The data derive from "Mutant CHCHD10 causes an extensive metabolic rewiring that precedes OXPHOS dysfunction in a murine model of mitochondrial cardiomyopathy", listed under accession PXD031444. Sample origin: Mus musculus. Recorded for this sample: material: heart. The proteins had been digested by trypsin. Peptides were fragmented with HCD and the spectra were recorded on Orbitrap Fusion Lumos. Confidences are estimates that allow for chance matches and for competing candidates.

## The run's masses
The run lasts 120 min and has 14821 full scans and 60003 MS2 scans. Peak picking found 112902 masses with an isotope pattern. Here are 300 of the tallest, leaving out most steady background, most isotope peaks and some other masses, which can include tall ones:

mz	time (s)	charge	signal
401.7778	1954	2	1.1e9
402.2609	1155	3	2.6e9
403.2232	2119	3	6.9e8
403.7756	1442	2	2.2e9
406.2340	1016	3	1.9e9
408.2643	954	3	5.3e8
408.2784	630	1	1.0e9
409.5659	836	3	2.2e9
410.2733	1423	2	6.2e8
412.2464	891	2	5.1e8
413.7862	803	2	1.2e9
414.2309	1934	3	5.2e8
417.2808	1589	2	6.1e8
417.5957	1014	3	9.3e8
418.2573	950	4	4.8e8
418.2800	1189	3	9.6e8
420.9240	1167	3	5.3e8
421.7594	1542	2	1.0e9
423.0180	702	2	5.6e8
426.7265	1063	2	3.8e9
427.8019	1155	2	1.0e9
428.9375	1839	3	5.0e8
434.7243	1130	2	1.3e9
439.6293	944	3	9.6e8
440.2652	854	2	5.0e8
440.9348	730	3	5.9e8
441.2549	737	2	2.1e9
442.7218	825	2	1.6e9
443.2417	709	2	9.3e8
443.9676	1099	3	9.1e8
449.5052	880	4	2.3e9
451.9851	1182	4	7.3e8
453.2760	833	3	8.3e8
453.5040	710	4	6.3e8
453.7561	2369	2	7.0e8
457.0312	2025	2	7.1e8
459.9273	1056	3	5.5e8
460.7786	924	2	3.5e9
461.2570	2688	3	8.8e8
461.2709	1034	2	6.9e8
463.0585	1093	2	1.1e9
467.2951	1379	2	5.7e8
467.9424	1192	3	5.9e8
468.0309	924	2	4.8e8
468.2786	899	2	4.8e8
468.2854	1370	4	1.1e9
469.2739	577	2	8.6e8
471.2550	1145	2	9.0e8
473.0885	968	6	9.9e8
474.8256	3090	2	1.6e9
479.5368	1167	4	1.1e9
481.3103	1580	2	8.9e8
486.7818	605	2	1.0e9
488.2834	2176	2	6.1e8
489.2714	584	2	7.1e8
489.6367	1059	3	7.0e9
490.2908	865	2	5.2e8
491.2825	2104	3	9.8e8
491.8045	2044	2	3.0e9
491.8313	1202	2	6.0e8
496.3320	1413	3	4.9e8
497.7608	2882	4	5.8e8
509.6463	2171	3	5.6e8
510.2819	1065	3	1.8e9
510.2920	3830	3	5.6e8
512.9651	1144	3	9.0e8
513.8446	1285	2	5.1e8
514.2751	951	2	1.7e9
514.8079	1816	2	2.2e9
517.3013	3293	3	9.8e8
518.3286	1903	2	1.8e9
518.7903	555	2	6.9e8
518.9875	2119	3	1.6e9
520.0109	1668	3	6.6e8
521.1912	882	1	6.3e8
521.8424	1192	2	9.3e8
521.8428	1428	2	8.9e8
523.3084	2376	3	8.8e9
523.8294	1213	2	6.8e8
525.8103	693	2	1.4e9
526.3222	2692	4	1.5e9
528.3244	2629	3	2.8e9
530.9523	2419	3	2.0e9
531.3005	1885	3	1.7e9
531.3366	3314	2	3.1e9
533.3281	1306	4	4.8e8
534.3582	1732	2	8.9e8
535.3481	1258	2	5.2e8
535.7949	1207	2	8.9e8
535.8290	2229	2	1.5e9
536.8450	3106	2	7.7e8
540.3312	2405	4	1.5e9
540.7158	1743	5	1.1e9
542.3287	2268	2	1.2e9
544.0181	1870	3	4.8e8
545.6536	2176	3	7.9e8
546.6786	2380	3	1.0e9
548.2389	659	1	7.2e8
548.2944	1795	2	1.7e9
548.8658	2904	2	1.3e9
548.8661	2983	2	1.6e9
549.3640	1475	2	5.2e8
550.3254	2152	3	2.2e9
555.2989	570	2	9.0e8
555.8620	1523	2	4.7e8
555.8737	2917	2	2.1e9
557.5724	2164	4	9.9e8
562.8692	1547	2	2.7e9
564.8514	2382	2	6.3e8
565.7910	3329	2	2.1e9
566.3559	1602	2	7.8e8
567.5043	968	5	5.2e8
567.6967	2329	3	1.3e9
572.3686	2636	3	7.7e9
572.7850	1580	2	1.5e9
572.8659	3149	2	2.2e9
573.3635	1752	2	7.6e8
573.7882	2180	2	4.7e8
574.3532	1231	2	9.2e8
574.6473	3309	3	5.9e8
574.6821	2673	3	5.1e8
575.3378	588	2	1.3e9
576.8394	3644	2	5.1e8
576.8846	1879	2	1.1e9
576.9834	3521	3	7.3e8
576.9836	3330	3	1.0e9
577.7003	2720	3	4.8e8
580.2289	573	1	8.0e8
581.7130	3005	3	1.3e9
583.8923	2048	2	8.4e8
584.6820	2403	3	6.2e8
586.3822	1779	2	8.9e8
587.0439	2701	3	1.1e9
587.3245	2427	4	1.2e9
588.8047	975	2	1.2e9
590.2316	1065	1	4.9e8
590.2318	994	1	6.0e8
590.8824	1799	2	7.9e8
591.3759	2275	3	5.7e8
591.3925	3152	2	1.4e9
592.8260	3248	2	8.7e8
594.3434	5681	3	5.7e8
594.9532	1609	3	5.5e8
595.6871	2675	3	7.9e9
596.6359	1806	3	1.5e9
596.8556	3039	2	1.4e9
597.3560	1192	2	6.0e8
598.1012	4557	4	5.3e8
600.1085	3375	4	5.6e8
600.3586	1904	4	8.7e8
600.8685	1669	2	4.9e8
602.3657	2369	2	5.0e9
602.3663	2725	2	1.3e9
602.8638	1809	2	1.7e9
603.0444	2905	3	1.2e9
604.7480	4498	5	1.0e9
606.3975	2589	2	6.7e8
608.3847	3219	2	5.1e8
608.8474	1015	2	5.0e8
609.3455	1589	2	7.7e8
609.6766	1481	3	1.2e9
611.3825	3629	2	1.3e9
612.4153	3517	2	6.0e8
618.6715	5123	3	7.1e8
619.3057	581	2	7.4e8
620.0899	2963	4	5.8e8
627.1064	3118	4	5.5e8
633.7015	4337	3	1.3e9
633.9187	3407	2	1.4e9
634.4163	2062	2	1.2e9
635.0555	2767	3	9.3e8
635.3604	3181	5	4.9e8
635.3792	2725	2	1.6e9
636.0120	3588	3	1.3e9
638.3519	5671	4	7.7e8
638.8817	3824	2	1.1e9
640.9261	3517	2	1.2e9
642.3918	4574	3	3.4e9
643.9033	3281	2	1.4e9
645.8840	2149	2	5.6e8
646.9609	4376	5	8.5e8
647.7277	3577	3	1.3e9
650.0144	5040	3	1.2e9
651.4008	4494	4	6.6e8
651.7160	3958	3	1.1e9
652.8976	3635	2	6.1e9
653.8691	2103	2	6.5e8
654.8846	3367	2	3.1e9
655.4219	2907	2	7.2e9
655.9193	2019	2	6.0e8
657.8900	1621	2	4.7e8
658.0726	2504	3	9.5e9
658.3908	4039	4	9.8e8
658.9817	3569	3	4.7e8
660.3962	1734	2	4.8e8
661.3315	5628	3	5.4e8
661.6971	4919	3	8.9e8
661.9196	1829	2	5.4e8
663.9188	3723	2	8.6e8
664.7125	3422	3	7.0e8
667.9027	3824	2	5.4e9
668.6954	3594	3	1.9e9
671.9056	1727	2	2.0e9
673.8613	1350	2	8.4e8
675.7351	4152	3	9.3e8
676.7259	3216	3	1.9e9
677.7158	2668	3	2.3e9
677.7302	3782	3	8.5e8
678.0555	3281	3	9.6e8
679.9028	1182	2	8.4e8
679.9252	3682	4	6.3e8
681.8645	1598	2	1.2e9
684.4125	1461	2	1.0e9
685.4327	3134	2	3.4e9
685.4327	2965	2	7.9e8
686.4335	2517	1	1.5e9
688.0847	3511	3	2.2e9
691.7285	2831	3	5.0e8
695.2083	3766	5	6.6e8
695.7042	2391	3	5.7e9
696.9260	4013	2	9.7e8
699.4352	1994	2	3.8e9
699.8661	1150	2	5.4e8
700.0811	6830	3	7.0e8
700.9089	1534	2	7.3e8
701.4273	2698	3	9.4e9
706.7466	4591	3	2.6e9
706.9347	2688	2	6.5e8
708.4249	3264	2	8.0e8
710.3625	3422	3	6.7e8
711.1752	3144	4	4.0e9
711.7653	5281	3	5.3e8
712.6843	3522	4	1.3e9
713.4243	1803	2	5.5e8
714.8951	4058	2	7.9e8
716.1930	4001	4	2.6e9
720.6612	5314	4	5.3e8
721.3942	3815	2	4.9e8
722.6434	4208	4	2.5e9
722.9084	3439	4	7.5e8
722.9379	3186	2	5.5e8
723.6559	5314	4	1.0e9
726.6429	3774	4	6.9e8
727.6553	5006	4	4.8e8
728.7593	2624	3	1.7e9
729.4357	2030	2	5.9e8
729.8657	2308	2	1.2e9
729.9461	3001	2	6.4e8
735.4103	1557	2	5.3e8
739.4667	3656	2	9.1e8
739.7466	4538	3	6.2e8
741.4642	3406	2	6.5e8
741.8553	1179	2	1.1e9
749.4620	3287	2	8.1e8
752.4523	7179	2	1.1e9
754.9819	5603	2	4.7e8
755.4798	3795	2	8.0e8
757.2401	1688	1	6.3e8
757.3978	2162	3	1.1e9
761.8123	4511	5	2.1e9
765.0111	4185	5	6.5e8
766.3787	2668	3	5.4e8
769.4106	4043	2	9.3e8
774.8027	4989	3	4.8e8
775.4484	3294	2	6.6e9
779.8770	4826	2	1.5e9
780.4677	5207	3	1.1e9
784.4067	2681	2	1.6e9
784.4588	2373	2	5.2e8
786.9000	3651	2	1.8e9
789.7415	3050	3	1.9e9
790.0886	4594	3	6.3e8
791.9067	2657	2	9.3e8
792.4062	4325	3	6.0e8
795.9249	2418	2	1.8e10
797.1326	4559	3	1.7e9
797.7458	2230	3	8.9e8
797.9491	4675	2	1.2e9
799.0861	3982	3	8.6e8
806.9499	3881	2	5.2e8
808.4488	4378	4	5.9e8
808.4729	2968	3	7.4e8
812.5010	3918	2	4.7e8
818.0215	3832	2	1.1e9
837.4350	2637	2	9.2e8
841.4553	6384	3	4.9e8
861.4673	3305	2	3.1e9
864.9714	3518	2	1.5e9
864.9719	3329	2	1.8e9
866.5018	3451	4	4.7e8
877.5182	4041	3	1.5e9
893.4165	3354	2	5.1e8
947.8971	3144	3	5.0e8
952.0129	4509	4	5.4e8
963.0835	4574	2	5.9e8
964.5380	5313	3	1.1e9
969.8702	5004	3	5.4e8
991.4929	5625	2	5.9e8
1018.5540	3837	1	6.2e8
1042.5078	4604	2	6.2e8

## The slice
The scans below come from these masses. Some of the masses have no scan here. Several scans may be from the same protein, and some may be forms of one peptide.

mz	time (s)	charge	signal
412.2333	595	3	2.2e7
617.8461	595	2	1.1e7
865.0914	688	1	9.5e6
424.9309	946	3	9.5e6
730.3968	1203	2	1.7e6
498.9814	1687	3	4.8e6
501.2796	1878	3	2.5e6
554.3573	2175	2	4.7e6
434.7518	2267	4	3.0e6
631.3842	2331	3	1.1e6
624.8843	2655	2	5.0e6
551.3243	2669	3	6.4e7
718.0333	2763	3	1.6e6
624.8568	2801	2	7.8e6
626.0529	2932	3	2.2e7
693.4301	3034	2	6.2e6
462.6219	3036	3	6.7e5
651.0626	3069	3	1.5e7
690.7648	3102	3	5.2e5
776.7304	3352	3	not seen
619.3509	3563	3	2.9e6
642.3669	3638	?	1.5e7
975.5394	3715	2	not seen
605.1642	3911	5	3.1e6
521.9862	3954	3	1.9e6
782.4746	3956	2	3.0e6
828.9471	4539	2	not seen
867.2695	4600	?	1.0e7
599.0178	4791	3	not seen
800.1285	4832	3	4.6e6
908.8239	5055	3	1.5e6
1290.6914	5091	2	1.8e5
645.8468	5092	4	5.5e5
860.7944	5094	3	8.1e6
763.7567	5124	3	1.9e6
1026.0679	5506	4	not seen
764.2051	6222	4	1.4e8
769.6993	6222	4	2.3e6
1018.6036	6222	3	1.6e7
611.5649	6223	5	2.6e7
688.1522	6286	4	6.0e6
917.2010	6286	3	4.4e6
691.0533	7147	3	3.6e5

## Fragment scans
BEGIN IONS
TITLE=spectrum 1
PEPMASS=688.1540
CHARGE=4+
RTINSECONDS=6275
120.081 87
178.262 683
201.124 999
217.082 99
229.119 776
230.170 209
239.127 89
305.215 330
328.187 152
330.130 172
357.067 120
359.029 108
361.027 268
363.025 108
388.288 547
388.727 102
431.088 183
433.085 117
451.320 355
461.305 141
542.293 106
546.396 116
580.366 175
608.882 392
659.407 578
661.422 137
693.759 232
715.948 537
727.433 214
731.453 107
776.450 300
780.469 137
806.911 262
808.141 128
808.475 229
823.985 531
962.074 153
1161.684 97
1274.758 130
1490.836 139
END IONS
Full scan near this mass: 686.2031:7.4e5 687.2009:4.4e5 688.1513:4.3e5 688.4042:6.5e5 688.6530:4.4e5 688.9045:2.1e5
Ion assignments: 451.320 y(1); 580.366 y(2); 727.433 y(3); 608.882 y(5)^2; 659.407 y(6)^2; 715.948 y(7)^2; 780.469 y(8)^2; 823.985 y(9)^2; 693.759 y(10)^3; 731.453 y(11)^3; 808.141 y(13)^3; 229.119 b(2); 328.187 b(3); 201.124 a(2); 217.082 int(SE); 330.130 int(VDD); 546.396 int(LK[+304.2071]); 661.422 int(DLK[+304.2071]); 776.450 int(DDLK[+304.2071]); 120.081 immonium F; 305.215 intact tag; 808.475 y(13)^3 iso1
Best hit: DLVDDLK[+304.2071]SELTGK[+304.2071]FEK[+304.2071], probability 0.99

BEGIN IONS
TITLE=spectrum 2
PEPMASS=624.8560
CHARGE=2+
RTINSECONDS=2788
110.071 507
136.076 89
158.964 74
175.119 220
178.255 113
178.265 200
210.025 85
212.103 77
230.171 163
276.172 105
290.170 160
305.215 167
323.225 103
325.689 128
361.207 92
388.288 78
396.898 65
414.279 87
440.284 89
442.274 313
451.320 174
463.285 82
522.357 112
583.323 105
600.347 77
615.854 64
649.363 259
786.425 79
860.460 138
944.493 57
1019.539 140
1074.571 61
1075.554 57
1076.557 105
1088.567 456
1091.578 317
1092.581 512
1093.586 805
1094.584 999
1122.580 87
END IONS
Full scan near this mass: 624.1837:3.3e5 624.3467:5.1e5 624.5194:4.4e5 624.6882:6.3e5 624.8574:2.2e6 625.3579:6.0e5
Ion assignments: 175.119 y(1); 600.347 y(5); 786.425 y(6); 463.285 b(2); 649.363 b(3); 860.460 b(5); 583.323 y(5)-NH3; 615.854 prec-H2O^2; 305.215 intact tag
Best hit: [+304.2071]-GTWPNITR, probability 0.90

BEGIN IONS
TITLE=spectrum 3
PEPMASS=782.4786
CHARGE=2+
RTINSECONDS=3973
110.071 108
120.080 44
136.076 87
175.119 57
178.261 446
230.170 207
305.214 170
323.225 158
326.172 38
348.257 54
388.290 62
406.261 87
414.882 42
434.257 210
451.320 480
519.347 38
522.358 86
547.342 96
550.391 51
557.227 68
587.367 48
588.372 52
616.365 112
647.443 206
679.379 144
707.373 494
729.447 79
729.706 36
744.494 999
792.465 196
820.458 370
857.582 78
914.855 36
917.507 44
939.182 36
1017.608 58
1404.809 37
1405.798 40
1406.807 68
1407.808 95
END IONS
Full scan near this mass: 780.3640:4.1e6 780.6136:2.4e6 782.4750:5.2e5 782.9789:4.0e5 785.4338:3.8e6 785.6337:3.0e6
Ion assignments: 451.320 y(1); 550.391 y(2); 647.443 y(3); 744.494 y(4); 857.582 y(5); 1017.608 y(6); 434.257 b(1); 547.342 b(2); 707.373 b(3); 820.458 b(4); 917.507 b(5); 406.261 a(1); 519.347 a(2); 679.379 a(3); 792.465 a(4); 305.214 intact tag
Best hit: [+304.2071]-ELC[+57.0215]LPPVK[+304.2071], probability 0.99

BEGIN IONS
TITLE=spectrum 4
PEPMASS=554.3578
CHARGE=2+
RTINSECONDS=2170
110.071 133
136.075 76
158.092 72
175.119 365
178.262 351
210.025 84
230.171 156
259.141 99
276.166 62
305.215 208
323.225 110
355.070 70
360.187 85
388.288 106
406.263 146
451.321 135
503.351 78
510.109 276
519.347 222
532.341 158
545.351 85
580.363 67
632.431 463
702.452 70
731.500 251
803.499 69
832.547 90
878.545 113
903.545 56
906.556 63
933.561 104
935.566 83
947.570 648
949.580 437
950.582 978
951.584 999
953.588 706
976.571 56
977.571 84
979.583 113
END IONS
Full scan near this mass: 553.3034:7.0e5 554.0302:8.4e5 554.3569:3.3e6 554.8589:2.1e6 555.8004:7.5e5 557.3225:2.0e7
Ion assignments: 175.119 y(1); 276.166 y(2); 702.452 y(6); 406.263 b(1); 519.347 b(2); 632.431 b(3); 731.500 b(4); 832.547 b(5); 158.092 y(1)-NH3; 259.141 y(2)-NH3; 360.187 y(3)-NH3; 545.351 prec-H2O^2; 305.215 intact tag
Best hit: [+304.2071]-TIIVTTR, probability 0.95; alternatively [+304.2071]-TLLVTTR, probability 0.05

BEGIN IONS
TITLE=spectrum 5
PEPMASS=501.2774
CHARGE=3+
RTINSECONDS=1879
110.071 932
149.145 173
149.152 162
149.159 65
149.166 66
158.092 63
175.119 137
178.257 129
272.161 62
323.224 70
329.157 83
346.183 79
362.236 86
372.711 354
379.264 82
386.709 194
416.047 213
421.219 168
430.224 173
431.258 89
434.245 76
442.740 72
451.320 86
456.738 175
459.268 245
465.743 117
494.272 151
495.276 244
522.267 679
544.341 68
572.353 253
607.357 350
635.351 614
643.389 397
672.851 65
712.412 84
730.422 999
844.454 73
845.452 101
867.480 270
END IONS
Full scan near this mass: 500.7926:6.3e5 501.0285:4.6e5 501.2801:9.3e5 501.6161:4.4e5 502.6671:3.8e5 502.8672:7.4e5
Ion assignments: 175.119 y(1); 346.183 y(3); 459.268 y(4); 572.353 y(5); 643.389 y(6); 730.422 y(7); 867.480 y(8); 434.245 y(8)^2; 362.236 b(1); 522.267 b(2); 635.351 b(3); 386.709 b(4)^2; 430.224 b(5)^2; 465.743 b(6)^2; 158.092 y(1)-NH3; 329.157 y(3)-NH3; 712.412 y(7)-H2O; 421.219 b(5)-H2O^2; 456.738 b(6)-H2O^2; 494.272 a(2); 607.357 a(3); 495.276 prec-H2O^3; 272.161 int(SAI); 110.071 immonium H
Best hit: [+304.2071]-GC[+57.0215]LHSAILNGR, probability 0.90

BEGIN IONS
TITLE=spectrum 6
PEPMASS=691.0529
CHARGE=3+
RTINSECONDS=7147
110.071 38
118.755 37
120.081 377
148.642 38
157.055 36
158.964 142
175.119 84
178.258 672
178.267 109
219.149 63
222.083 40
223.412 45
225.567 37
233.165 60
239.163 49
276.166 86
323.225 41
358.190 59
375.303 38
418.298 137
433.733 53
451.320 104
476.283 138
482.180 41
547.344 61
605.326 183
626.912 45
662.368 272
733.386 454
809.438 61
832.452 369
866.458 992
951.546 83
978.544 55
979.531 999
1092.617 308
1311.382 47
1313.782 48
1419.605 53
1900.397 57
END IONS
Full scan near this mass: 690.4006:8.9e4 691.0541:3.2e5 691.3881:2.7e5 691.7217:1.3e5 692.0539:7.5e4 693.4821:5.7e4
Ion assignments: 175.119 y(1); 276.166 y(2); 476.283 y(4); 605.326 y(5); 733.386 y(6); 832.452 y(7); 418.298 b(1); 547.344 b(2); 662.368 b(3); 809.438 b(4); 866.458 b(5); 1092.617 b(7); 358.190 y(6)-H2O^2; 120.081 immonium F
Best hit: [+304.2071]-IEDFGLLFVQESITR, probability 0.99

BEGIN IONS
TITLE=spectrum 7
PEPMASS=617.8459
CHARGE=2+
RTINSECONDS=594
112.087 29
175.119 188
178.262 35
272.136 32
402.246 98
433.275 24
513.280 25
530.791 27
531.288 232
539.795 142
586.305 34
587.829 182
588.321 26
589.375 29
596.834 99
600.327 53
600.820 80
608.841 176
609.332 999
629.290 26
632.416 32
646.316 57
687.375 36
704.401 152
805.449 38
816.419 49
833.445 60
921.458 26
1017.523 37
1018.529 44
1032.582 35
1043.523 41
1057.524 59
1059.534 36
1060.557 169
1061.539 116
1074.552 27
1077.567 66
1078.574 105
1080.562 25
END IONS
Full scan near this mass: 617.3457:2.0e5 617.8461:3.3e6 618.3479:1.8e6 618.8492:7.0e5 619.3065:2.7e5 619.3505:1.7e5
Ion assignments: 175.119 y(1); 402.246 y(3); 531.288 y(4); 646.316 y(5); 433.275 b(1); 589.375 b(2); 704.401 b(3); 833.445 b(4); 530.791 b(6)^2; 272.136 y(2)-NH3; 513.280 y(4)-H2O; 629.290 y(5)-NH3; 687.375 b(3)-NH3; 816.419 b(4)-NH3; 805.449 a(4); 608.841 prec-H2O^2; 609.332 prec-NH3^2; 112.087 immonium R-NH3
Best hit: [+304.2071]-QRDELNR, probability 0.99

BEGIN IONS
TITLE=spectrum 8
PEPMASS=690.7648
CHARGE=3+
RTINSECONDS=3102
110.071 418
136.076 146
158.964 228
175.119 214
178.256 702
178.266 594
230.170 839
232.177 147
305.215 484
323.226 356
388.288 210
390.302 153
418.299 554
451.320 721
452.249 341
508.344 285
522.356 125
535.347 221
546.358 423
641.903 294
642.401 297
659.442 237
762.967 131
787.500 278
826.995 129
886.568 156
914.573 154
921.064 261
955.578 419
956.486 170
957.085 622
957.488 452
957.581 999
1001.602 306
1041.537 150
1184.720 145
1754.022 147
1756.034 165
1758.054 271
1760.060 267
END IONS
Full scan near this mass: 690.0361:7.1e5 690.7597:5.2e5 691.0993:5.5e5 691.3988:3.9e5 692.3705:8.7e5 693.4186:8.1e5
Ion assignments: 451.320 y(1); 508.344 y(2); 535.347 y(4)^2; 1184.720 y(5); 642.401 y(6)^2; 762.967 y(8)^2; 826.995 y(9)^2; 418.299 b(1); 546.358 b(2); 659.442 b(3); 787.500 b(4); 886.568 b(5); 1001.602 b(6); 390.302 a(1); 305.215 intact tag
Best hit: [+304.2071]-LQIQVDEK[+304.2071]GK[+304.2071], probability 0.99

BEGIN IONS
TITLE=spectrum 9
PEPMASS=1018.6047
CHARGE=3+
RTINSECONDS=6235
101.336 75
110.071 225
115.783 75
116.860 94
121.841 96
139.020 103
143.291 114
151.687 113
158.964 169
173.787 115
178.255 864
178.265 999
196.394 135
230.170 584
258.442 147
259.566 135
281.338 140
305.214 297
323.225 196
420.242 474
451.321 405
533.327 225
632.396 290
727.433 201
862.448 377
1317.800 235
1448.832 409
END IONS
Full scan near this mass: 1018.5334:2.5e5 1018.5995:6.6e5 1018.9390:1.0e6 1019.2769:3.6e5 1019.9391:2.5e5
Compared with scan 1, the neutral mass is about 304.21 Da heavier. The peaks in common include that scan's y(1) and y(3). Shifted by that mass: that scan's b(2) to 533.327, b(3) to 632.396.
Ion assignments: 451.321 y(1); 727.433 y(3); 1317.800 y(6); 420.242 b(1); 533.327 b(2); 632.396 b(3); 862.448 b(5); 305.214 intact tag
Best hit: [+304.2071]-DLVDDLK[+304.2071]SELTGK[+304.2071]FEK[+304.2071], probability 0.90

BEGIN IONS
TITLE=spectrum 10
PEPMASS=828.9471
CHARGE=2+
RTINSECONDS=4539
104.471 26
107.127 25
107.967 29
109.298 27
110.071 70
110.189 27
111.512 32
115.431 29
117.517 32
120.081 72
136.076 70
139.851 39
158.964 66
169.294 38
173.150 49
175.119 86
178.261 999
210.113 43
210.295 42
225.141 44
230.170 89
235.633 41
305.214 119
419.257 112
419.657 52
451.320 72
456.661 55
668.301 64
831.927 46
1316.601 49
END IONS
Ion assignments: -
Best hit: unidentified

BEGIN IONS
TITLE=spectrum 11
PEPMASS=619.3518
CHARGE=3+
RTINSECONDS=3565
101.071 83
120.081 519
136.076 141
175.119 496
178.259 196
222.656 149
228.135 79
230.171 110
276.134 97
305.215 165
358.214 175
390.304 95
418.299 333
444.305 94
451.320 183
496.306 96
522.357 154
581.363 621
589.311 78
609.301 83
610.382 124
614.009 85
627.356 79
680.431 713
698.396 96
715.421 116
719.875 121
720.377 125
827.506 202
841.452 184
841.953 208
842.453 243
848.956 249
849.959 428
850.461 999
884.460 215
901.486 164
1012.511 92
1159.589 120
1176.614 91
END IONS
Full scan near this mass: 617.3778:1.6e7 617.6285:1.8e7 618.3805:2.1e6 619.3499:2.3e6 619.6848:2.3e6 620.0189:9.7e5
Ion assignments: 175.119 y(1); 444.305 y(3); 222.656 y(3)^2; 715.421 y(6); 358.214 y(6)^2; 901.486 y(8); 1176.614 y(10); 719.875 y(12)^2; 418.299 b(1); 581.363 b(2); 680.431 b(3); 827.506 b(4); 627.356 y(5)-NH3; 698.396 y(6)-NH3; 884.460 y(8)-NH3; 1012.511 y(9)-NH3; 1159.589 y(10)-NH3; 390.304 a(1); 276.134 int(FQ); 101.071 immonium Q; 120.081 immonium F; 136.076 immonium Y; 305.215 intact tag; 720.377 y(12)^2 iso1
Best hit: [+304.2071]-IYVFQGEAAEIRR, probability 0.99

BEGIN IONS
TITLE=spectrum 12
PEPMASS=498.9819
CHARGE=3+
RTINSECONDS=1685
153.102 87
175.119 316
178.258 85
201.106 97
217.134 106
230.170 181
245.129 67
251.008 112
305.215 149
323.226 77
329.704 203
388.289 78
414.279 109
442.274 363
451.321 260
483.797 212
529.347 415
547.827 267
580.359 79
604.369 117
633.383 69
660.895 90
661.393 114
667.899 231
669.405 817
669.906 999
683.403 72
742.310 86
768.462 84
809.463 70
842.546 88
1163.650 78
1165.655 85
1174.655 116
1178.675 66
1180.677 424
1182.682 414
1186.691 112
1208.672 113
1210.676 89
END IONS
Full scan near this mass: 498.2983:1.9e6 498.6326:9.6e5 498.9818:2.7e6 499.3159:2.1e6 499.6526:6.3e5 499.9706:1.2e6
Ion assignments: 175.119 y(1); 529.347 y(4); 483.797 b(3)^2; 547.827 b(4)^2; 604.369 b(5)^2; 305.215 intact tag
Best hit: [+304.2071]-K[+304.2071]NDQLLR, probability 0.70

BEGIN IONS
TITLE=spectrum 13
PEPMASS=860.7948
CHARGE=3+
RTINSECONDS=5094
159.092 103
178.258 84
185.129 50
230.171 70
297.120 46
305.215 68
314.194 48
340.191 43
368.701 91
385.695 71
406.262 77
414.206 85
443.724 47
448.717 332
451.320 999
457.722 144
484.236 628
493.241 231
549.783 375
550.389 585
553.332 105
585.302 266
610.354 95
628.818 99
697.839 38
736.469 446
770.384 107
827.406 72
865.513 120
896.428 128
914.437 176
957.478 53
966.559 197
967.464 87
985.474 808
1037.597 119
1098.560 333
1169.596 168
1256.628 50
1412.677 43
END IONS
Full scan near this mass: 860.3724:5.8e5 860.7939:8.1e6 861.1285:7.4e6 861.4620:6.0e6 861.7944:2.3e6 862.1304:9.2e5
Ion assignments: 451.320 y(1); 550.389 y(2); 736.469 y(3); 865.513 y(4); 966.559 y(5); 1037.597 y(6); 406.262 b(1); 553.332 b(2); 610.354 b(3); 770.384 b(4); 827.406 b(5); 914.437 b(6); 985.474 b(7); 1098.560 b(8); 1169.596 b(9); 1256.628 b(10); 896.428 b(6)-H2O; 967.464 b(7)-H2O; 1412.677 b(12)-H2O; 957.478 a(7); 185.129 int(AI); 159.092 immonium W; 305.215 intact tag
Best hit: [+304.2071]-TFGC[+57.0215]GSAIASSSLATEWVK[+304.2071], probability 0.99

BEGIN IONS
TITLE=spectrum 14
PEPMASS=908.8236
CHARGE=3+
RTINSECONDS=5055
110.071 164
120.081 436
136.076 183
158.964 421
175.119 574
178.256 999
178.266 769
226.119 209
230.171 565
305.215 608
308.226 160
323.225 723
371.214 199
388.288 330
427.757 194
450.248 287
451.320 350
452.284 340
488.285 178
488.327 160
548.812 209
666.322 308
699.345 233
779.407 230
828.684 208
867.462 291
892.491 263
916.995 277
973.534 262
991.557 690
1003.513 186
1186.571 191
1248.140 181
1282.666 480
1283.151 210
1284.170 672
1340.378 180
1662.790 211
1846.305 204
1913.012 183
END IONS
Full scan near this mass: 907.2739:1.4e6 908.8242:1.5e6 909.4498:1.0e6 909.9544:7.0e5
Ion assignments: 175.119 y(1); 450.248 y(3); 666.322 y(5); 779.407 y(6); 892.491 y(7); 991.557 y(8); 1913.012 y(14); 452.284 b(1); 699.345 b(3); 1186.571 b(8); 867.462 b(10)^2; 916.995 b(11)^2; 973.534 b(12)^2; 120.081 immonium F; 305.215 intact tag
Best hit: [+304.2071]-FSC[+57.0215]LGTTDK[+304.2071]DVLISEFQR, probability 0.99

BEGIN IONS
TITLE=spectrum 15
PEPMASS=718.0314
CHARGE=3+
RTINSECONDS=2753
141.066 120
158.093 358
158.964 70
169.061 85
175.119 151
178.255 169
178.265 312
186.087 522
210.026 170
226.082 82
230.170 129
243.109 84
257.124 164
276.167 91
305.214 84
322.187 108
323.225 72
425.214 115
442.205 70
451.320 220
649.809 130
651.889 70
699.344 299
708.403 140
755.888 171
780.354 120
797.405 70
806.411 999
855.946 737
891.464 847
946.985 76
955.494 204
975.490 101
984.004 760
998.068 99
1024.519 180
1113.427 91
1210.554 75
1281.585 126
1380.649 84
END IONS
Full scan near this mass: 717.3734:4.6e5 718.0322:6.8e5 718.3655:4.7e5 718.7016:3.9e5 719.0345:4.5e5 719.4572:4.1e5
Ion assignments: -
Best hit: unassigned

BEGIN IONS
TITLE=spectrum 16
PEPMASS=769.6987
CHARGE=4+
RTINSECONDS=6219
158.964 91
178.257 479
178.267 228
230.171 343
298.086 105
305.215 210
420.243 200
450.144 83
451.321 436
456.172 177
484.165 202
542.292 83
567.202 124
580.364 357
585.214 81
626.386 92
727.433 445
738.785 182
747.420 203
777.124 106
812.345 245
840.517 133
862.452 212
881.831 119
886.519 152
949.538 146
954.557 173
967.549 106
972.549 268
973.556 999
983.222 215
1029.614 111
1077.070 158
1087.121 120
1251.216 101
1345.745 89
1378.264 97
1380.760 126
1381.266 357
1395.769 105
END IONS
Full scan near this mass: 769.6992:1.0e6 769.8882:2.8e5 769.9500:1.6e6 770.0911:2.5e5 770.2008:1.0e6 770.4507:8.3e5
Ion assignments: 451.321 y(1); 580.364 y(2); 727.433 y(3); 738.785 y(11)^3; 777.124 y(12)^3; 420.243 b(1); 747.420 b(4); 862.452 b(5); 305.215 intact tag
Best hit: [+304.2071]-DLVDDLK[+304.2071]SELTGK[+304.2071]FEK[+304.2071] and a sodium ion in place of a proton (+21.982 Da), position not fixed by the fragments, probability 0.40

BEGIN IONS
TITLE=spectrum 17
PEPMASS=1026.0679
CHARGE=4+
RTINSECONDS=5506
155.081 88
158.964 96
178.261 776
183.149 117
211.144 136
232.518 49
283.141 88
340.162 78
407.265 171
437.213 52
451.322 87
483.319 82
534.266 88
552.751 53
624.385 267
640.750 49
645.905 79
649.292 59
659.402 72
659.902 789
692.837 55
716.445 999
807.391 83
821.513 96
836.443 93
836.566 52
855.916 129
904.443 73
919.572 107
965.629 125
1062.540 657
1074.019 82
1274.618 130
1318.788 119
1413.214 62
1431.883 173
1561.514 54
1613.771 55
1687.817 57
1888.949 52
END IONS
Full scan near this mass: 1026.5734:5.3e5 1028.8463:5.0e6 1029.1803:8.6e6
Ion assignments: 836.443 y(6); 1062.540 y(8); 1274.618 y(10); 1613.771 y(14); 807.391 y(14)^2; 855.916 y(15)^2; 904.443 y(16)^2; 1074.019 y(20)^2; 965.629 b(3); 483.319 b(3)^2; 624.385 b(6)^2; 1318.788 b(7); 659.902 b(7)^2; 1431.883 b(8); 716.445 b(8)^2; 821.513 b(10)^2; 692.837 y(11)-H2O^2; 919.572 b(12)-H2O^2; 155.081 int(PG); 183.149 int(IP-CO); 211.144 int(IP); 283.141 int(PGQ); 340.162 int(PGQG); 437.213 int(PGQGP); 534.266 int(PGQGPP)
Best hit: [+304.2071]-K[+304.2071]VEPGQAIPLITVPGQGPPPGGQPDPELLQFC[+57.0215]R, probability 0.90

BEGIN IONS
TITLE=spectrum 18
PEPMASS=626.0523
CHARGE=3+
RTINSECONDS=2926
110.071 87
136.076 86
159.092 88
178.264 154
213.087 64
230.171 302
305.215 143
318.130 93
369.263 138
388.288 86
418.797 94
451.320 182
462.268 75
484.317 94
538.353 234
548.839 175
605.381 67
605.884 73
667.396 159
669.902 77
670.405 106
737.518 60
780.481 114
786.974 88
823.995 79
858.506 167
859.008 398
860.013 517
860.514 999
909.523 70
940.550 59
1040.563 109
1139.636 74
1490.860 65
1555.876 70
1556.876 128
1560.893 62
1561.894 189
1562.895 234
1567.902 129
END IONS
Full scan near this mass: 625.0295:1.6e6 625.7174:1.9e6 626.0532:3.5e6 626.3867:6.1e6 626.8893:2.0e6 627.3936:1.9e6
Ion assignments: 451.320 y(1); 538.353 y(2); 667.396 y(3); 780.481 y(4); 909.523 y(5); 1040.563 y(6); 1139.636 y(7); 737.518 b(1); 369.263 b(1)^2; 418.797 b(2)^2; 484.317 b(3)^2; 548.839 b(4)^2; 605.381 b(5)^2; 669.902 b(6)^2; 305.215 intact tag; 605.884 b(5)^2 iso1; 670.405 b(6)^2 iso1
Best hit: [+304.2071]-K[+304.2071]VMELESK[+304.2071], probability 0.99

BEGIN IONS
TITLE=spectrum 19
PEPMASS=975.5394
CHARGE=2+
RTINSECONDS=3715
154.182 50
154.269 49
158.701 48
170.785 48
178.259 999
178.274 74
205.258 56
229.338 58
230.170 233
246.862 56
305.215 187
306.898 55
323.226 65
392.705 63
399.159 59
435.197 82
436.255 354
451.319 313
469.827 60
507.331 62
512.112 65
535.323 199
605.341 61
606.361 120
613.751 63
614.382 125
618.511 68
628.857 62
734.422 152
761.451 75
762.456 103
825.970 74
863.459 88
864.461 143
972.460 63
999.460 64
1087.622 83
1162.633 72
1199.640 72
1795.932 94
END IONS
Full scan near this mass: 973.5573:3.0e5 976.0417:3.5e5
Ion assignments: 451.319 y(1); 614.382 y(2); 761.451 y(3); 436.255 b(1); 535.323 b(2); 606.361 b(3); 734.422 b(4); 863.459 b(5); 507.331 a(2); 305.215 intact tag
Best hit: [+304.2071]-MVAQEGPTAFYK[+304.2071], probability 0.99

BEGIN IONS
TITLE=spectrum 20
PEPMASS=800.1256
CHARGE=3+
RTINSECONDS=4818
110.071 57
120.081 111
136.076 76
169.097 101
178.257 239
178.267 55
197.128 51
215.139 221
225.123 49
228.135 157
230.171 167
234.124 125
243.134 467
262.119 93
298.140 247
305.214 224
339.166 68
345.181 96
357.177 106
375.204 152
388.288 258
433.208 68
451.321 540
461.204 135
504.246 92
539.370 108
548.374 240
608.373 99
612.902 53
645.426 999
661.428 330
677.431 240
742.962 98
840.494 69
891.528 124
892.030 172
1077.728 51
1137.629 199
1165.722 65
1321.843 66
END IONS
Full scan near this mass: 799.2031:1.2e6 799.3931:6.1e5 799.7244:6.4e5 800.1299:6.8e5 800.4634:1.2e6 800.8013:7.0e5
Ion assignments: 451.321 y(1); 548.374 y(2); 645.426 y(3); 1077.728 y(4); 539.370 y(4)^2; 612.902 y(5)^2; 1321.843 y(6); 661.428 y(6)^2; 742.962 y(7)^2; 891.528 y(10)^2; 243.134 b(2); 225.123 b(2)-H2O; 215.139 a(2); 169.097 int(PA); 228.135 int(IN); 234.124 int(NF-CO); 262.119 int(NF); 298.140 int(PAE); 339.166 int(EIN-H2O); 357.177 int(EIN); 375.204 int(INF); 461.204 int(PAEY); 504.246 int(EINF); 677.431 int(PFK[+304.2071]); 840.494 int(YPFK[+304.2071]); 120.081 immonium F; 136.076 immonium Y; 305.214 intact tag; 892.030 y(10)^2 iso1
Best hit: IEINFPAEYPFK[+304.2071]PPK[+304.2071], probability 0.99

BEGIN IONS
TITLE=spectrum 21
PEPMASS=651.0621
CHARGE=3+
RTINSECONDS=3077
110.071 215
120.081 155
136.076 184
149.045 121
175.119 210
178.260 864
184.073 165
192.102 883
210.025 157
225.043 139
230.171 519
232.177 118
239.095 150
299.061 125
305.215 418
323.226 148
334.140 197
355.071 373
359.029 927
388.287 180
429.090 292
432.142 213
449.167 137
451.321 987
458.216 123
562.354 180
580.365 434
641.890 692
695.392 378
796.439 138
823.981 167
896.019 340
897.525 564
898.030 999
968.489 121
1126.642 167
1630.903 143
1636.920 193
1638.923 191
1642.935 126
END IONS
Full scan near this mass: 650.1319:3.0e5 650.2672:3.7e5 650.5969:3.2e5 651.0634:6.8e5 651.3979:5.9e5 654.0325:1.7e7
Ion assignments: 451.321 y(1); 580.365 y(2); 562.354 y(2)-H2O; 120.081 immonium F; 305.215 intact tag
Best hit: [+304.2071]-SELTGK[+304.2071]FEK[+304.2071], probability 0.90

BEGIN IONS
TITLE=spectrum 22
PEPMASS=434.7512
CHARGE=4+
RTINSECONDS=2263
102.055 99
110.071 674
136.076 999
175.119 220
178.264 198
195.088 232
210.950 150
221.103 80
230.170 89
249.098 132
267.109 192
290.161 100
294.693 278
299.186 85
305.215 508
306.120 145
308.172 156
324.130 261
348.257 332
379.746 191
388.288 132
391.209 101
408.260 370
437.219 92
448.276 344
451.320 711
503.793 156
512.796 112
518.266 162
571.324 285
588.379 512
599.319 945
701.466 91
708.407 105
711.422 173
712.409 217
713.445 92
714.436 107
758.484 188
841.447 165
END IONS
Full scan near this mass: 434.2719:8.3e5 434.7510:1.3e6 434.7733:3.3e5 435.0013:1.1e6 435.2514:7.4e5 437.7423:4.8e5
Ion assignments: 451.320 y(1); 588.379 y(2); 294.693 y(2)^2; 701.466 y(3); 758.484 y(4); 379.746 y(4)^2; 448.276 y(5)^2; 299.186 y(5)^3; 512.796 y(6)^2; 599.319 b(2); 712.409 b(3); 841.447 b(4); 518.266 b(6)^2; 503.793 y(6)-H2O^2; 408.260 a(1); 571.324 a(2); 195.088 int(HG); 249.098 int(EH-H2O); 267.109 int(EH); 306.120 int(EHG-H2O); 308.172 int(HGI); 324.130 int(EHG); 102.055 immonium E; 110.071 immonium H; 136.076 immonium Y; 305.215 intact tag
Best hit: [+304.2071]-MYIEHGIHK[+304.2071], probability 0.99

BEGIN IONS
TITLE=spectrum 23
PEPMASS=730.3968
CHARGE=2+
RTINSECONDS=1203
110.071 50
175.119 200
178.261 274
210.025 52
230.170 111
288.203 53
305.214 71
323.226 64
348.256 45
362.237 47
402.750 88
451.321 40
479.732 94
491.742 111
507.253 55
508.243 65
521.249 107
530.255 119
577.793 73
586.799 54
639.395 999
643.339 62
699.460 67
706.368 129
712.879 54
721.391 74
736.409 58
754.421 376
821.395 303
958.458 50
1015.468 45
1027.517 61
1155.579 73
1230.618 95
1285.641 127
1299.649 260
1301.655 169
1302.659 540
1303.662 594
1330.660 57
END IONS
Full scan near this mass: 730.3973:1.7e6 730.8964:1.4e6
Ion assignments: 175.119 y(1); 288.203 y(2); 639.395 y(5); 754.421 y(6); 1027.517 y(9); 362.237 b(1); 706.368 b(5); 821.395 b(6); 958.458 b(7); 479.732 b(7)^2; 530.255 b(8)^2; 586.799 b(9)^2; 643.339 b(10)^2; 736.409 y(6)-H2O; 521.249 b(8)-H2O^2; 577.793 b(9)-H2O^2; 721.391 prec-H2O^2; 110.071 immonium H; 305.214 intact tag
Best hit: [+304.2071]-GAGTDDHTLIR, probability 0.99

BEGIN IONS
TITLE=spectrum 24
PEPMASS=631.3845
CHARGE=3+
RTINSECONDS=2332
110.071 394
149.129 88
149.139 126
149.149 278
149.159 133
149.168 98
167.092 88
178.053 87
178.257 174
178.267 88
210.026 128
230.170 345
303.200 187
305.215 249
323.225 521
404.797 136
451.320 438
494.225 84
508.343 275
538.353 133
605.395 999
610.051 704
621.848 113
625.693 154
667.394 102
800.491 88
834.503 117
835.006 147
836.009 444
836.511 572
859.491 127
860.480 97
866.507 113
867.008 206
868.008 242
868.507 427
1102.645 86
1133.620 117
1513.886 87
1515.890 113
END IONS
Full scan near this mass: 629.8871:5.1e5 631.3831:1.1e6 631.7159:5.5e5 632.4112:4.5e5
Compared with scan 18, this peptide measures about 16.00 Da heavier. Recurring here: scan 18's y(1), y(2) and y(3).
Ion assignments: 451.320 y(1); 538.353 y(2); 667.394 y(3); 610.051 prec-CH4SO^3; 305.215 intact tag
Best hit: [+304.2071]-K[+304.2071]VM[+15.9949]ELESK[+304.2071], probability 0.90

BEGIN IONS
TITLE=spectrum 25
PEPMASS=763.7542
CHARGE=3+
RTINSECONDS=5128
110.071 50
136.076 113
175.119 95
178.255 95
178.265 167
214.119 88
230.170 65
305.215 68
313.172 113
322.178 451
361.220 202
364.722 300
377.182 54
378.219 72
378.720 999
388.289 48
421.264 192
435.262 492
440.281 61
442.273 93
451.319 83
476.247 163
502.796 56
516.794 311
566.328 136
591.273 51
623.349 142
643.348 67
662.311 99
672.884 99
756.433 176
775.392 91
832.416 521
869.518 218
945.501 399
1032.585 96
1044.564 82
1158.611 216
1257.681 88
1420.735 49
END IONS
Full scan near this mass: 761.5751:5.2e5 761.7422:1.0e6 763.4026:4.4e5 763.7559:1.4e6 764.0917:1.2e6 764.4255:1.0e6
Ion assignments: 175.119 y(1); 361.220 y(3); 476.247 y(4); 591.273 y(5); 662.311 y(6); 775.392 y(7); 832.416 y(8); 945.501 y(9); 1044.564 y(10); 1158.611 y(11); 1257.681 y(12); 1420.735 y(13); 442.273 b(1); 643.348 b(3); 322.178 b(3)^2; 756.433 b(4); 378.720 b(4)^2; 869.518 b(5); 435.262 b(5)^2; 1032.585 b(6); 516.794 b(6)^2; 566.328 b(7)^2; 623.349 b(8)^2; 672.884 b(9)^2; 313.172 b(3)-H2O^2; 214.119 int(VN); 377.182 int(YVN); 110.071 immonium H; 136.076 immonium Y; 305.215 intact tag
Best hit: [+304.2071]-HSNLLYVNVIGLADDSVR, probability 0.99

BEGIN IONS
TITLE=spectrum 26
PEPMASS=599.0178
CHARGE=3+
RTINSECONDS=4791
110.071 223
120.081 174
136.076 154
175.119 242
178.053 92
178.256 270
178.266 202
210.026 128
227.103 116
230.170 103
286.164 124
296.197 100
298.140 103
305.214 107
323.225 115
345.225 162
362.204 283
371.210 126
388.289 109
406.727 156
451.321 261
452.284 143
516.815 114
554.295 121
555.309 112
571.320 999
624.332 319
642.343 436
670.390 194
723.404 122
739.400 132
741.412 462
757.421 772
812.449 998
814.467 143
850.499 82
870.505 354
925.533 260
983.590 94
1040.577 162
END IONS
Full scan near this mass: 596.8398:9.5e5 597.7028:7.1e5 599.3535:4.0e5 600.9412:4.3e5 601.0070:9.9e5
Ion assignments: 175.119 y(1); 345.225 y(3); 571.320 y(5); 286.164 y(5)^2; 670.390 y(6); 757.421 y(7); 870.505 y(8); 983.590 y(9); 555.309 b(2); 642.343 b(3); 741.412 b(4); 812.449 b(5); 925.533 b(6); 554.295 y(5)-NH3; 624.332 b(3)-H2O; 723.404 b(4)-H2O; 227.103 int(PE); 298.140 int(PEA); 136.076 immonium Y; 305.214 intact tag
Best hit: [+304.2071]-SYSVALLSVPEAVR, probability 0.99

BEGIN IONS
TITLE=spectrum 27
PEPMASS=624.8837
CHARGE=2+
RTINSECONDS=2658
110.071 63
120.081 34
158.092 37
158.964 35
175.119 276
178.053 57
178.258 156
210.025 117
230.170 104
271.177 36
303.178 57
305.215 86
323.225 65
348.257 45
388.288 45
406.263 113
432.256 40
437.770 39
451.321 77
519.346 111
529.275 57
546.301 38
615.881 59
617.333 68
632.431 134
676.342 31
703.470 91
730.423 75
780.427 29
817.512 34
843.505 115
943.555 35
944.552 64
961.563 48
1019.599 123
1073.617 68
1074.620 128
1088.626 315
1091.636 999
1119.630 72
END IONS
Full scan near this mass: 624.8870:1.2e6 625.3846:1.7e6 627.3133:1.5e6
Ion assignments: 175.119 y(1); 432.256 y(4); 546.301 y(5); 617.333 y(6); 730.423 y(7); 843.505 y(8); 406.263 b(1); 519.346 b(2); 632.431 b(3); 703.470 b(4); 817.512 b(5); 961.563 b(7); 158.092 y(1)-NH3; 271.177 y(2)-NH3; 529.275 y(5)-NH3; 943.555 b(7)-H2O; 615.881 prec-H2O^2; 305.215 intact tag
Best hit: [+304.2071]-TILANGSLR, probability 0.99

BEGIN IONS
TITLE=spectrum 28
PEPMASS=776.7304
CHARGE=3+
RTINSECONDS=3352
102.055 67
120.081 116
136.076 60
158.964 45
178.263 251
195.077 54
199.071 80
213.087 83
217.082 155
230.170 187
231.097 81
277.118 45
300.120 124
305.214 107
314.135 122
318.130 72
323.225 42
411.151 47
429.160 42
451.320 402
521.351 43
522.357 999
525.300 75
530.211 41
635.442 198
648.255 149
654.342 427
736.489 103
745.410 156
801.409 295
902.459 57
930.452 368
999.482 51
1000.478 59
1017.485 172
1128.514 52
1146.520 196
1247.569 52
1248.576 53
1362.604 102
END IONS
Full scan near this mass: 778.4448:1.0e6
Ion assignments: 451.320 y(1); 522.357 y(2); 635.442 y(3); 736.489 y(4); 525.300 b(2); 654.342 b(3); 801.409 b(4); 930.452 b(5); 1017.485 b(6); 1146.520 b(7); 1247.569 b(8); 1362.604 b(9); 999.482 b(6)-H2O; 1128.514 b(7)-H2O; 902.459 a(5); 199.071 int(ES-H2O); 213.087 int(ET-H2O); 217.082 int(ES); 231.097 int(ET); 277.118 int(EF); 300.120 int(SET-H2O); 318.130 int(SET); 102.055 immonium E; 120.081 immonium F; 136.076 immonium Y; 305.214 intact tag; 1000.478 b(6)-H2O iso1; 1248.576 b(8) iso1
Best hit: [+304.2071]-GYEFESETDTETIAK[+304.2071], probability 0.99

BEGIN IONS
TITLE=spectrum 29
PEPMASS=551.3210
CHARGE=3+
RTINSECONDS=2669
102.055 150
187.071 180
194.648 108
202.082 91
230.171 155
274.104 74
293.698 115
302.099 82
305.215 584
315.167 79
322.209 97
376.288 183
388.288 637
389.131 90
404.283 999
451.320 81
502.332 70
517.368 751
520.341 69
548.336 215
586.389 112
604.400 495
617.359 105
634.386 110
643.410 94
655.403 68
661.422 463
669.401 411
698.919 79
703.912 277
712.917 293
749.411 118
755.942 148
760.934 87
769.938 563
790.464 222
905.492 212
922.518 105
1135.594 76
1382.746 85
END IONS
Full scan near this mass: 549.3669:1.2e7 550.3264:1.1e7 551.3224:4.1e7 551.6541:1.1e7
Ion assignments: -
Best hit: unknown

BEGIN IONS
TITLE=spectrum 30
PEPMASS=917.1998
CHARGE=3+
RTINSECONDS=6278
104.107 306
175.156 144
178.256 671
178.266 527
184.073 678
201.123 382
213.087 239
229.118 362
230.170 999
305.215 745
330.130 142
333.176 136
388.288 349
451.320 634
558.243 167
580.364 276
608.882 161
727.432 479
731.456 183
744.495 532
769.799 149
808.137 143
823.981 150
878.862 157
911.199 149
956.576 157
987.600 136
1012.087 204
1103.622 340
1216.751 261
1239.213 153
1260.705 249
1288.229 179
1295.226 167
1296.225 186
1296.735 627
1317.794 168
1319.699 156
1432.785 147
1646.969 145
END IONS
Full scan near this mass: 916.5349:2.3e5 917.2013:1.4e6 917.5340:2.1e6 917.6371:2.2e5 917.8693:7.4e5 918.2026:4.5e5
Same neutral mass as scan 1, at another charge and at about the same time. Shared peaks include that scan's b(2), y(1), y(2), y(3), y(5)^2, y(9)^2 and y(13)^3.
Ion assignments: 451.320 y(1); 580.364 y(2); 727.432 y(3); 1216.751 y(5); 608.882 y(5)^2; 1317.794 y(6); 1646.969 y(9); 823.981 y(9)^2; 808.137 y(13)^3; 878.862 y(15)^3; 229.118 b(2); 558.243 b(5); 1103.622 b(7); 1319.699 b(9); 1432.785 b(10); 1012.087 b(13)^2; 201.123 a(2); 911.199 prec-H2O^3; 330.130 int(VDD); 305.215 intact tag
Best hit: DLVDDLK[+304.2071]SELTGK[+304.2071]FEK[+304.2071], probability 0.99

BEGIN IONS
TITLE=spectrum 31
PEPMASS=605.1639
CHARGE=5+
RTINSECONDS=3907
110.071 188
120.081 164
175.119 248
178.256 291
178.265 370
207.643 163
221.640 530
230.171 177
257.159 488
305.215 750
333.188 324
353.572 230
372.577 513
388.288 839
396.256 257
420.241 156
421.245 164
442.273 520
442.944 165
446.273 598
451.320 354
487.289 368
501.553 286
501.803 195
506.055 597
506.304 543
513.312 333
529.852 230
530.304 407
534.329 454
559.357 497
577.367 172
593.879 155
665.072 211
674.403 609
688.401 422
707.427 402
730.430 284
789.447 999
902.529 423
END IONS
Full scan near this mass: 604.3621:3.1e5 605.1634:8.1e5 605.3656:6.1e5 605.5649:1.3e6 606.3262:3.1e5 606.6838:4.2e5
Ion assignments: 175.119 y(1); 333.188 y(3); 446.273 y(4); 559.357 y(5); 688.401 y(6); 789.447 y(7); 902.529 y(8); 442.273 b(1); 221.640 b(1)^2; 513.312 b(2); 257.159 b(2)^2; 529.852 b(4)^2; 353.572 b(4)^3; 372.577 b(5)^3; 593.879 b(6)^2; 396.256 b(6)^3; 730.430 b(9)^2; 487.289 b(9)^3; 530.304 b(10)^3; 674.403 b(11)^3; 707.427 b(12)^3; 110.071 immonium H; 305.215 intact tag
Best hit: [+304.2071]-HALK[+304.2071]GAGTDEK[+304.2071]VLTEIIASR, probability 0.99

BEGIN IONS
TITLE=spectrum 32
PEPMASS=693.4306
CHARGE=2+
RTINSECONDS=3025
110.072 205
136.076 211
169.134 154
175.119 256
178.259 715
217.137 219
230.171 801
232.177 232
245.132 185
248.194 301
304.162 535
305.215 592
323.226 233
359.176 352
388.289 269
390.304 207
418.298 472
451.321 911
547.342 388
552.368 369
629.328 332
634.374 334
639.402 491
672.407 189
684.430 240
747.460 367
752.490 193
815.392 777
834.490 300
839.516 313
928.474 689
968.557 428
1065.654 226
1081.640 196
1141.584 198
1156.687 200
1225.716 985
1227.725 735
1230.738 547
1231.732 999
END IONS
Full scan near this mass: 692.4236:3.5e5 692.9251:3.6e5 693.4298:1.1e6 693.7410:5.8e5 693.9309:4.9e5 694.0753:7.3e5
Ion assignments: 451.321 y(1); 552.368 y(2); 639.402 y(3); 752.490 y(4); 839.516 y(5); 968.557 y(6); 418.298 b(1); 547.342 b(2); 634.374 b(3); 747.460 b(4); 834.490 b(5); 390.304 a(1); 684.430 prec-H2O^2; 305.215 intact tag
Best hit: [+304.2071]-LESLSTK[+304.2071], probability 0.99

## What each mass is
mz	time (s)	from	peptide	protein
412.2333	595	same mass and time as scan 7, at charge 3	[+304.2071]-QRDELNR	Pafah1b1
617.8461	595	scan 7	[+304.2071]-QRDELNR	Pafah1b1
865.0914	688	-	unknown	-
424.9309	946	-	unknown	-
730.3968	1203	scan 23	[+304.2071]-GAGTDDHTLIR	Anxa5
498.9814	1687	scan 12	[+304.2071]-K[+304.2071]NDQLLR (uncertain)	Inpp5k, if the peptide is right
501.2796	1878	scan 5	[+304.2071]-GC[+57.0215]LHSAILNGR	Cspg4
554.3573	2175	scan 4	[+304.2071]-TIIVTTR	Ogt
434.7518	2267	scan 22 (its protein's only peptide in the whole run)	[+304.2071]-MYIEHGIHK[+304.2071]	Il1rap (rests on one peptide)
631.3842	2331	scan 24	[+304.2071]-K[+304.2071]VM[+15.9949]ELESK[+304.2071]	Pafah1b1
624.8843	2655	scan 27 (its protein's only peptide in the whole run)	[+304.2071]-TILANGSLR	Eif2b2 (rests on one peptide)
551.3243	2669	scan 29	unknown	-
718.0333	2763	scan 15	unknown	-
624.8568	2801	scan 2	[+304.2071]-GTWPNITR	Ucp3
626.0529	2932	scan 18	[+304.2071]-K[+304.2071]VMELESK[+304.2071]	Pafah1b1
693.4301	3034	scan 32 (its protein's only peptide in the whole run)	[+304.2071]-LESLSTK[+304.2071]	Plin2 (rests on one peptide)
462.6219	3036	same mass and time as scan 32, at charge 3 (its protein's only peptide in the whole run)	[+304.2071]-LESLSTK[+304.2071]	Plin2 (rests on one peptide)
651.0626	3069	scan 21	[+304.2071]-SELTGK[+304.2071]FEK[+304.2071]	Anxa5
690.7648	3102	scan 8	[+304.2071]-LQIQVDEK[+304.2071]GK[+304.2071]	Iscu
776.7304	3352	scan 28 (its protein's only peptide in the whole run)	[+304.2071]-GYEFESETDTETIAK[+304.2071]	Gfpt2 (rests on one peptide)
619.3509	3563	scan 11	[+304.2071]-IYVFQGEAAEIRR	Cspg4
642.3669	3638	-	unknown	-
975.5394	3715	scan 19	[+304.2071]-MVAQEGPTAFYK[+304.2071]	Ucp3
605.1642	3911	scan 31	[+304.2071]-HALK[+304.2071]GAGTDEK[+304.2071]VLTEIIASR	Anxa5
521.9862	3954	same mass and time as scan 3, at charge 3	[+304.2071]-ELC[+57.0215]LPPVK[+304.2071]	Iscu
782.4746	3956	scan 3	[+304.2071]-ELC[+57.0215]LPPVK[+304.2071]	Iscu
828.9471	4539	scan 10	unknown	-
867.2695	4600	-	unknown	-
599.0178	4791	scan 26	[+304.2071]-SYSVALLSVPEAVR	Cspg4
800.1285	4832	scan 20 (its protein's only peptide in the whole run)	IEINFPAEYPFK[+304.2071]PPK[+304.2071]	Ube2l3 (rests on one peptide)
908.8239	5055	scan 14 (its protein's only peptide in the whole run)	[+304.2071]-FSC[+57.0215]LGTTDK[+304.2071]DVLISEFQR	Ilrun (rests on one peptide)
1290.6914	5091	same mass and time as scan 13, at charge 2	[+304.2071]-TFGC[+57.0215]GSAIASSSLATEWVK[+304.2071]	Iscu
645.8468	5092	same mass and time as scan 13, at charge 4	[+304.2071]-TFGC[+57.0215]GSAIASSSLATEWVK[+304.2071]	Iscu
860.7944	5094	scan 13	[+304.2071]-TFGC[+57.0215]GSAIASSSLATEWVK[+304.2071]	Iscu
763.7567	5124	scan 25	[+304.2071]-HSNLLYVNVIGLADDSVR	Prepl
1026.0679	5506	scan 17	[+304.2071]-K[+304.2071]VEPGQAIPLITVPGQGPPPGGQPDPELLQFC[+57.0215]R	Cspg4
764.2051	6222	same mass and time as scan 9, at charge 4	[+304.2071]-DLVDDLK[+304.2071]SELTGK[+304.2071]FEK[+304.2071]	Anxa5
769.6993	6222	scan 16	[+304.2071]-DLVDDLK[+304.2071]SELTGK[+304.2071]FEK[+304.2071] with a sodium ion in place of a proton (+21.982 Da) (unlocalised) (only a guess)	Anxa5, if the peptide is right
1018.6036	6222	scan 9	[+304.2071]-DLVDDLK[+304.2071]SELTGK[+304.2071]FEK[+304.2071]	Anxa5
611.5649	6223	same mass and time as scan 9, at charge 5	[+304.2071]-DLVDDLK[+304.2071]SELTGK[+304.2071]FEK[+304.2071]	Anxa5
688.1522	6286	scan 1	DLVDDLK[+304.2071]SELTGK[+304.2071]FEK[+304.2071]	Anxa5
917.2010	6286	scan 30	DLVDDLK[+304.2071]SELTGK[+304.2071]FEK[+304.2071]	Anxa5
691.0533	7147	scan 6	[+304.2071]-IEDFGLLFVQESITR	Inpp5k

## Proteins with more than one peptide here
- Scans 1, 9, 21, 23, 30 and 31: 4 peptides of Annexin A5 (Anxa5, P48036). These scans cover residues 62-77, 96-115 and 259-269 of its 319 residues. Scan 16 may belong here too.
- Scans 2 and 19: 2 peptides of Putative mitochondrial transporter UCP3 (Ucp3, P56501). These scans cover residues 177-184 and 259-270 of its 308 residues.
- Scans 3, 8 and 13: 3 peptides of Iron-sulfur cluster assembly enzyme ISCU (Iscu, Q9D7P6). These scans cover residues 76-85, 93-111 and 129-136 of its 168 residues.
- Scans 5, 11, 17 and 26: 4 peptides of Chondroitin sulfate proteoglycan 4 (Cspg4, Q8VHY0). These scans cover residues 169-179, 1252-1264, 2175-2188 and 2282-2314 of its 2327 residues.
- Scans 7, 18 and 24: 2 peptides of Platelet-activating factor acetylhydrolase IB subunit beta (Pafah1b1, P63005). These scans cover residues 7-13 and 64-71 of its 410 residues.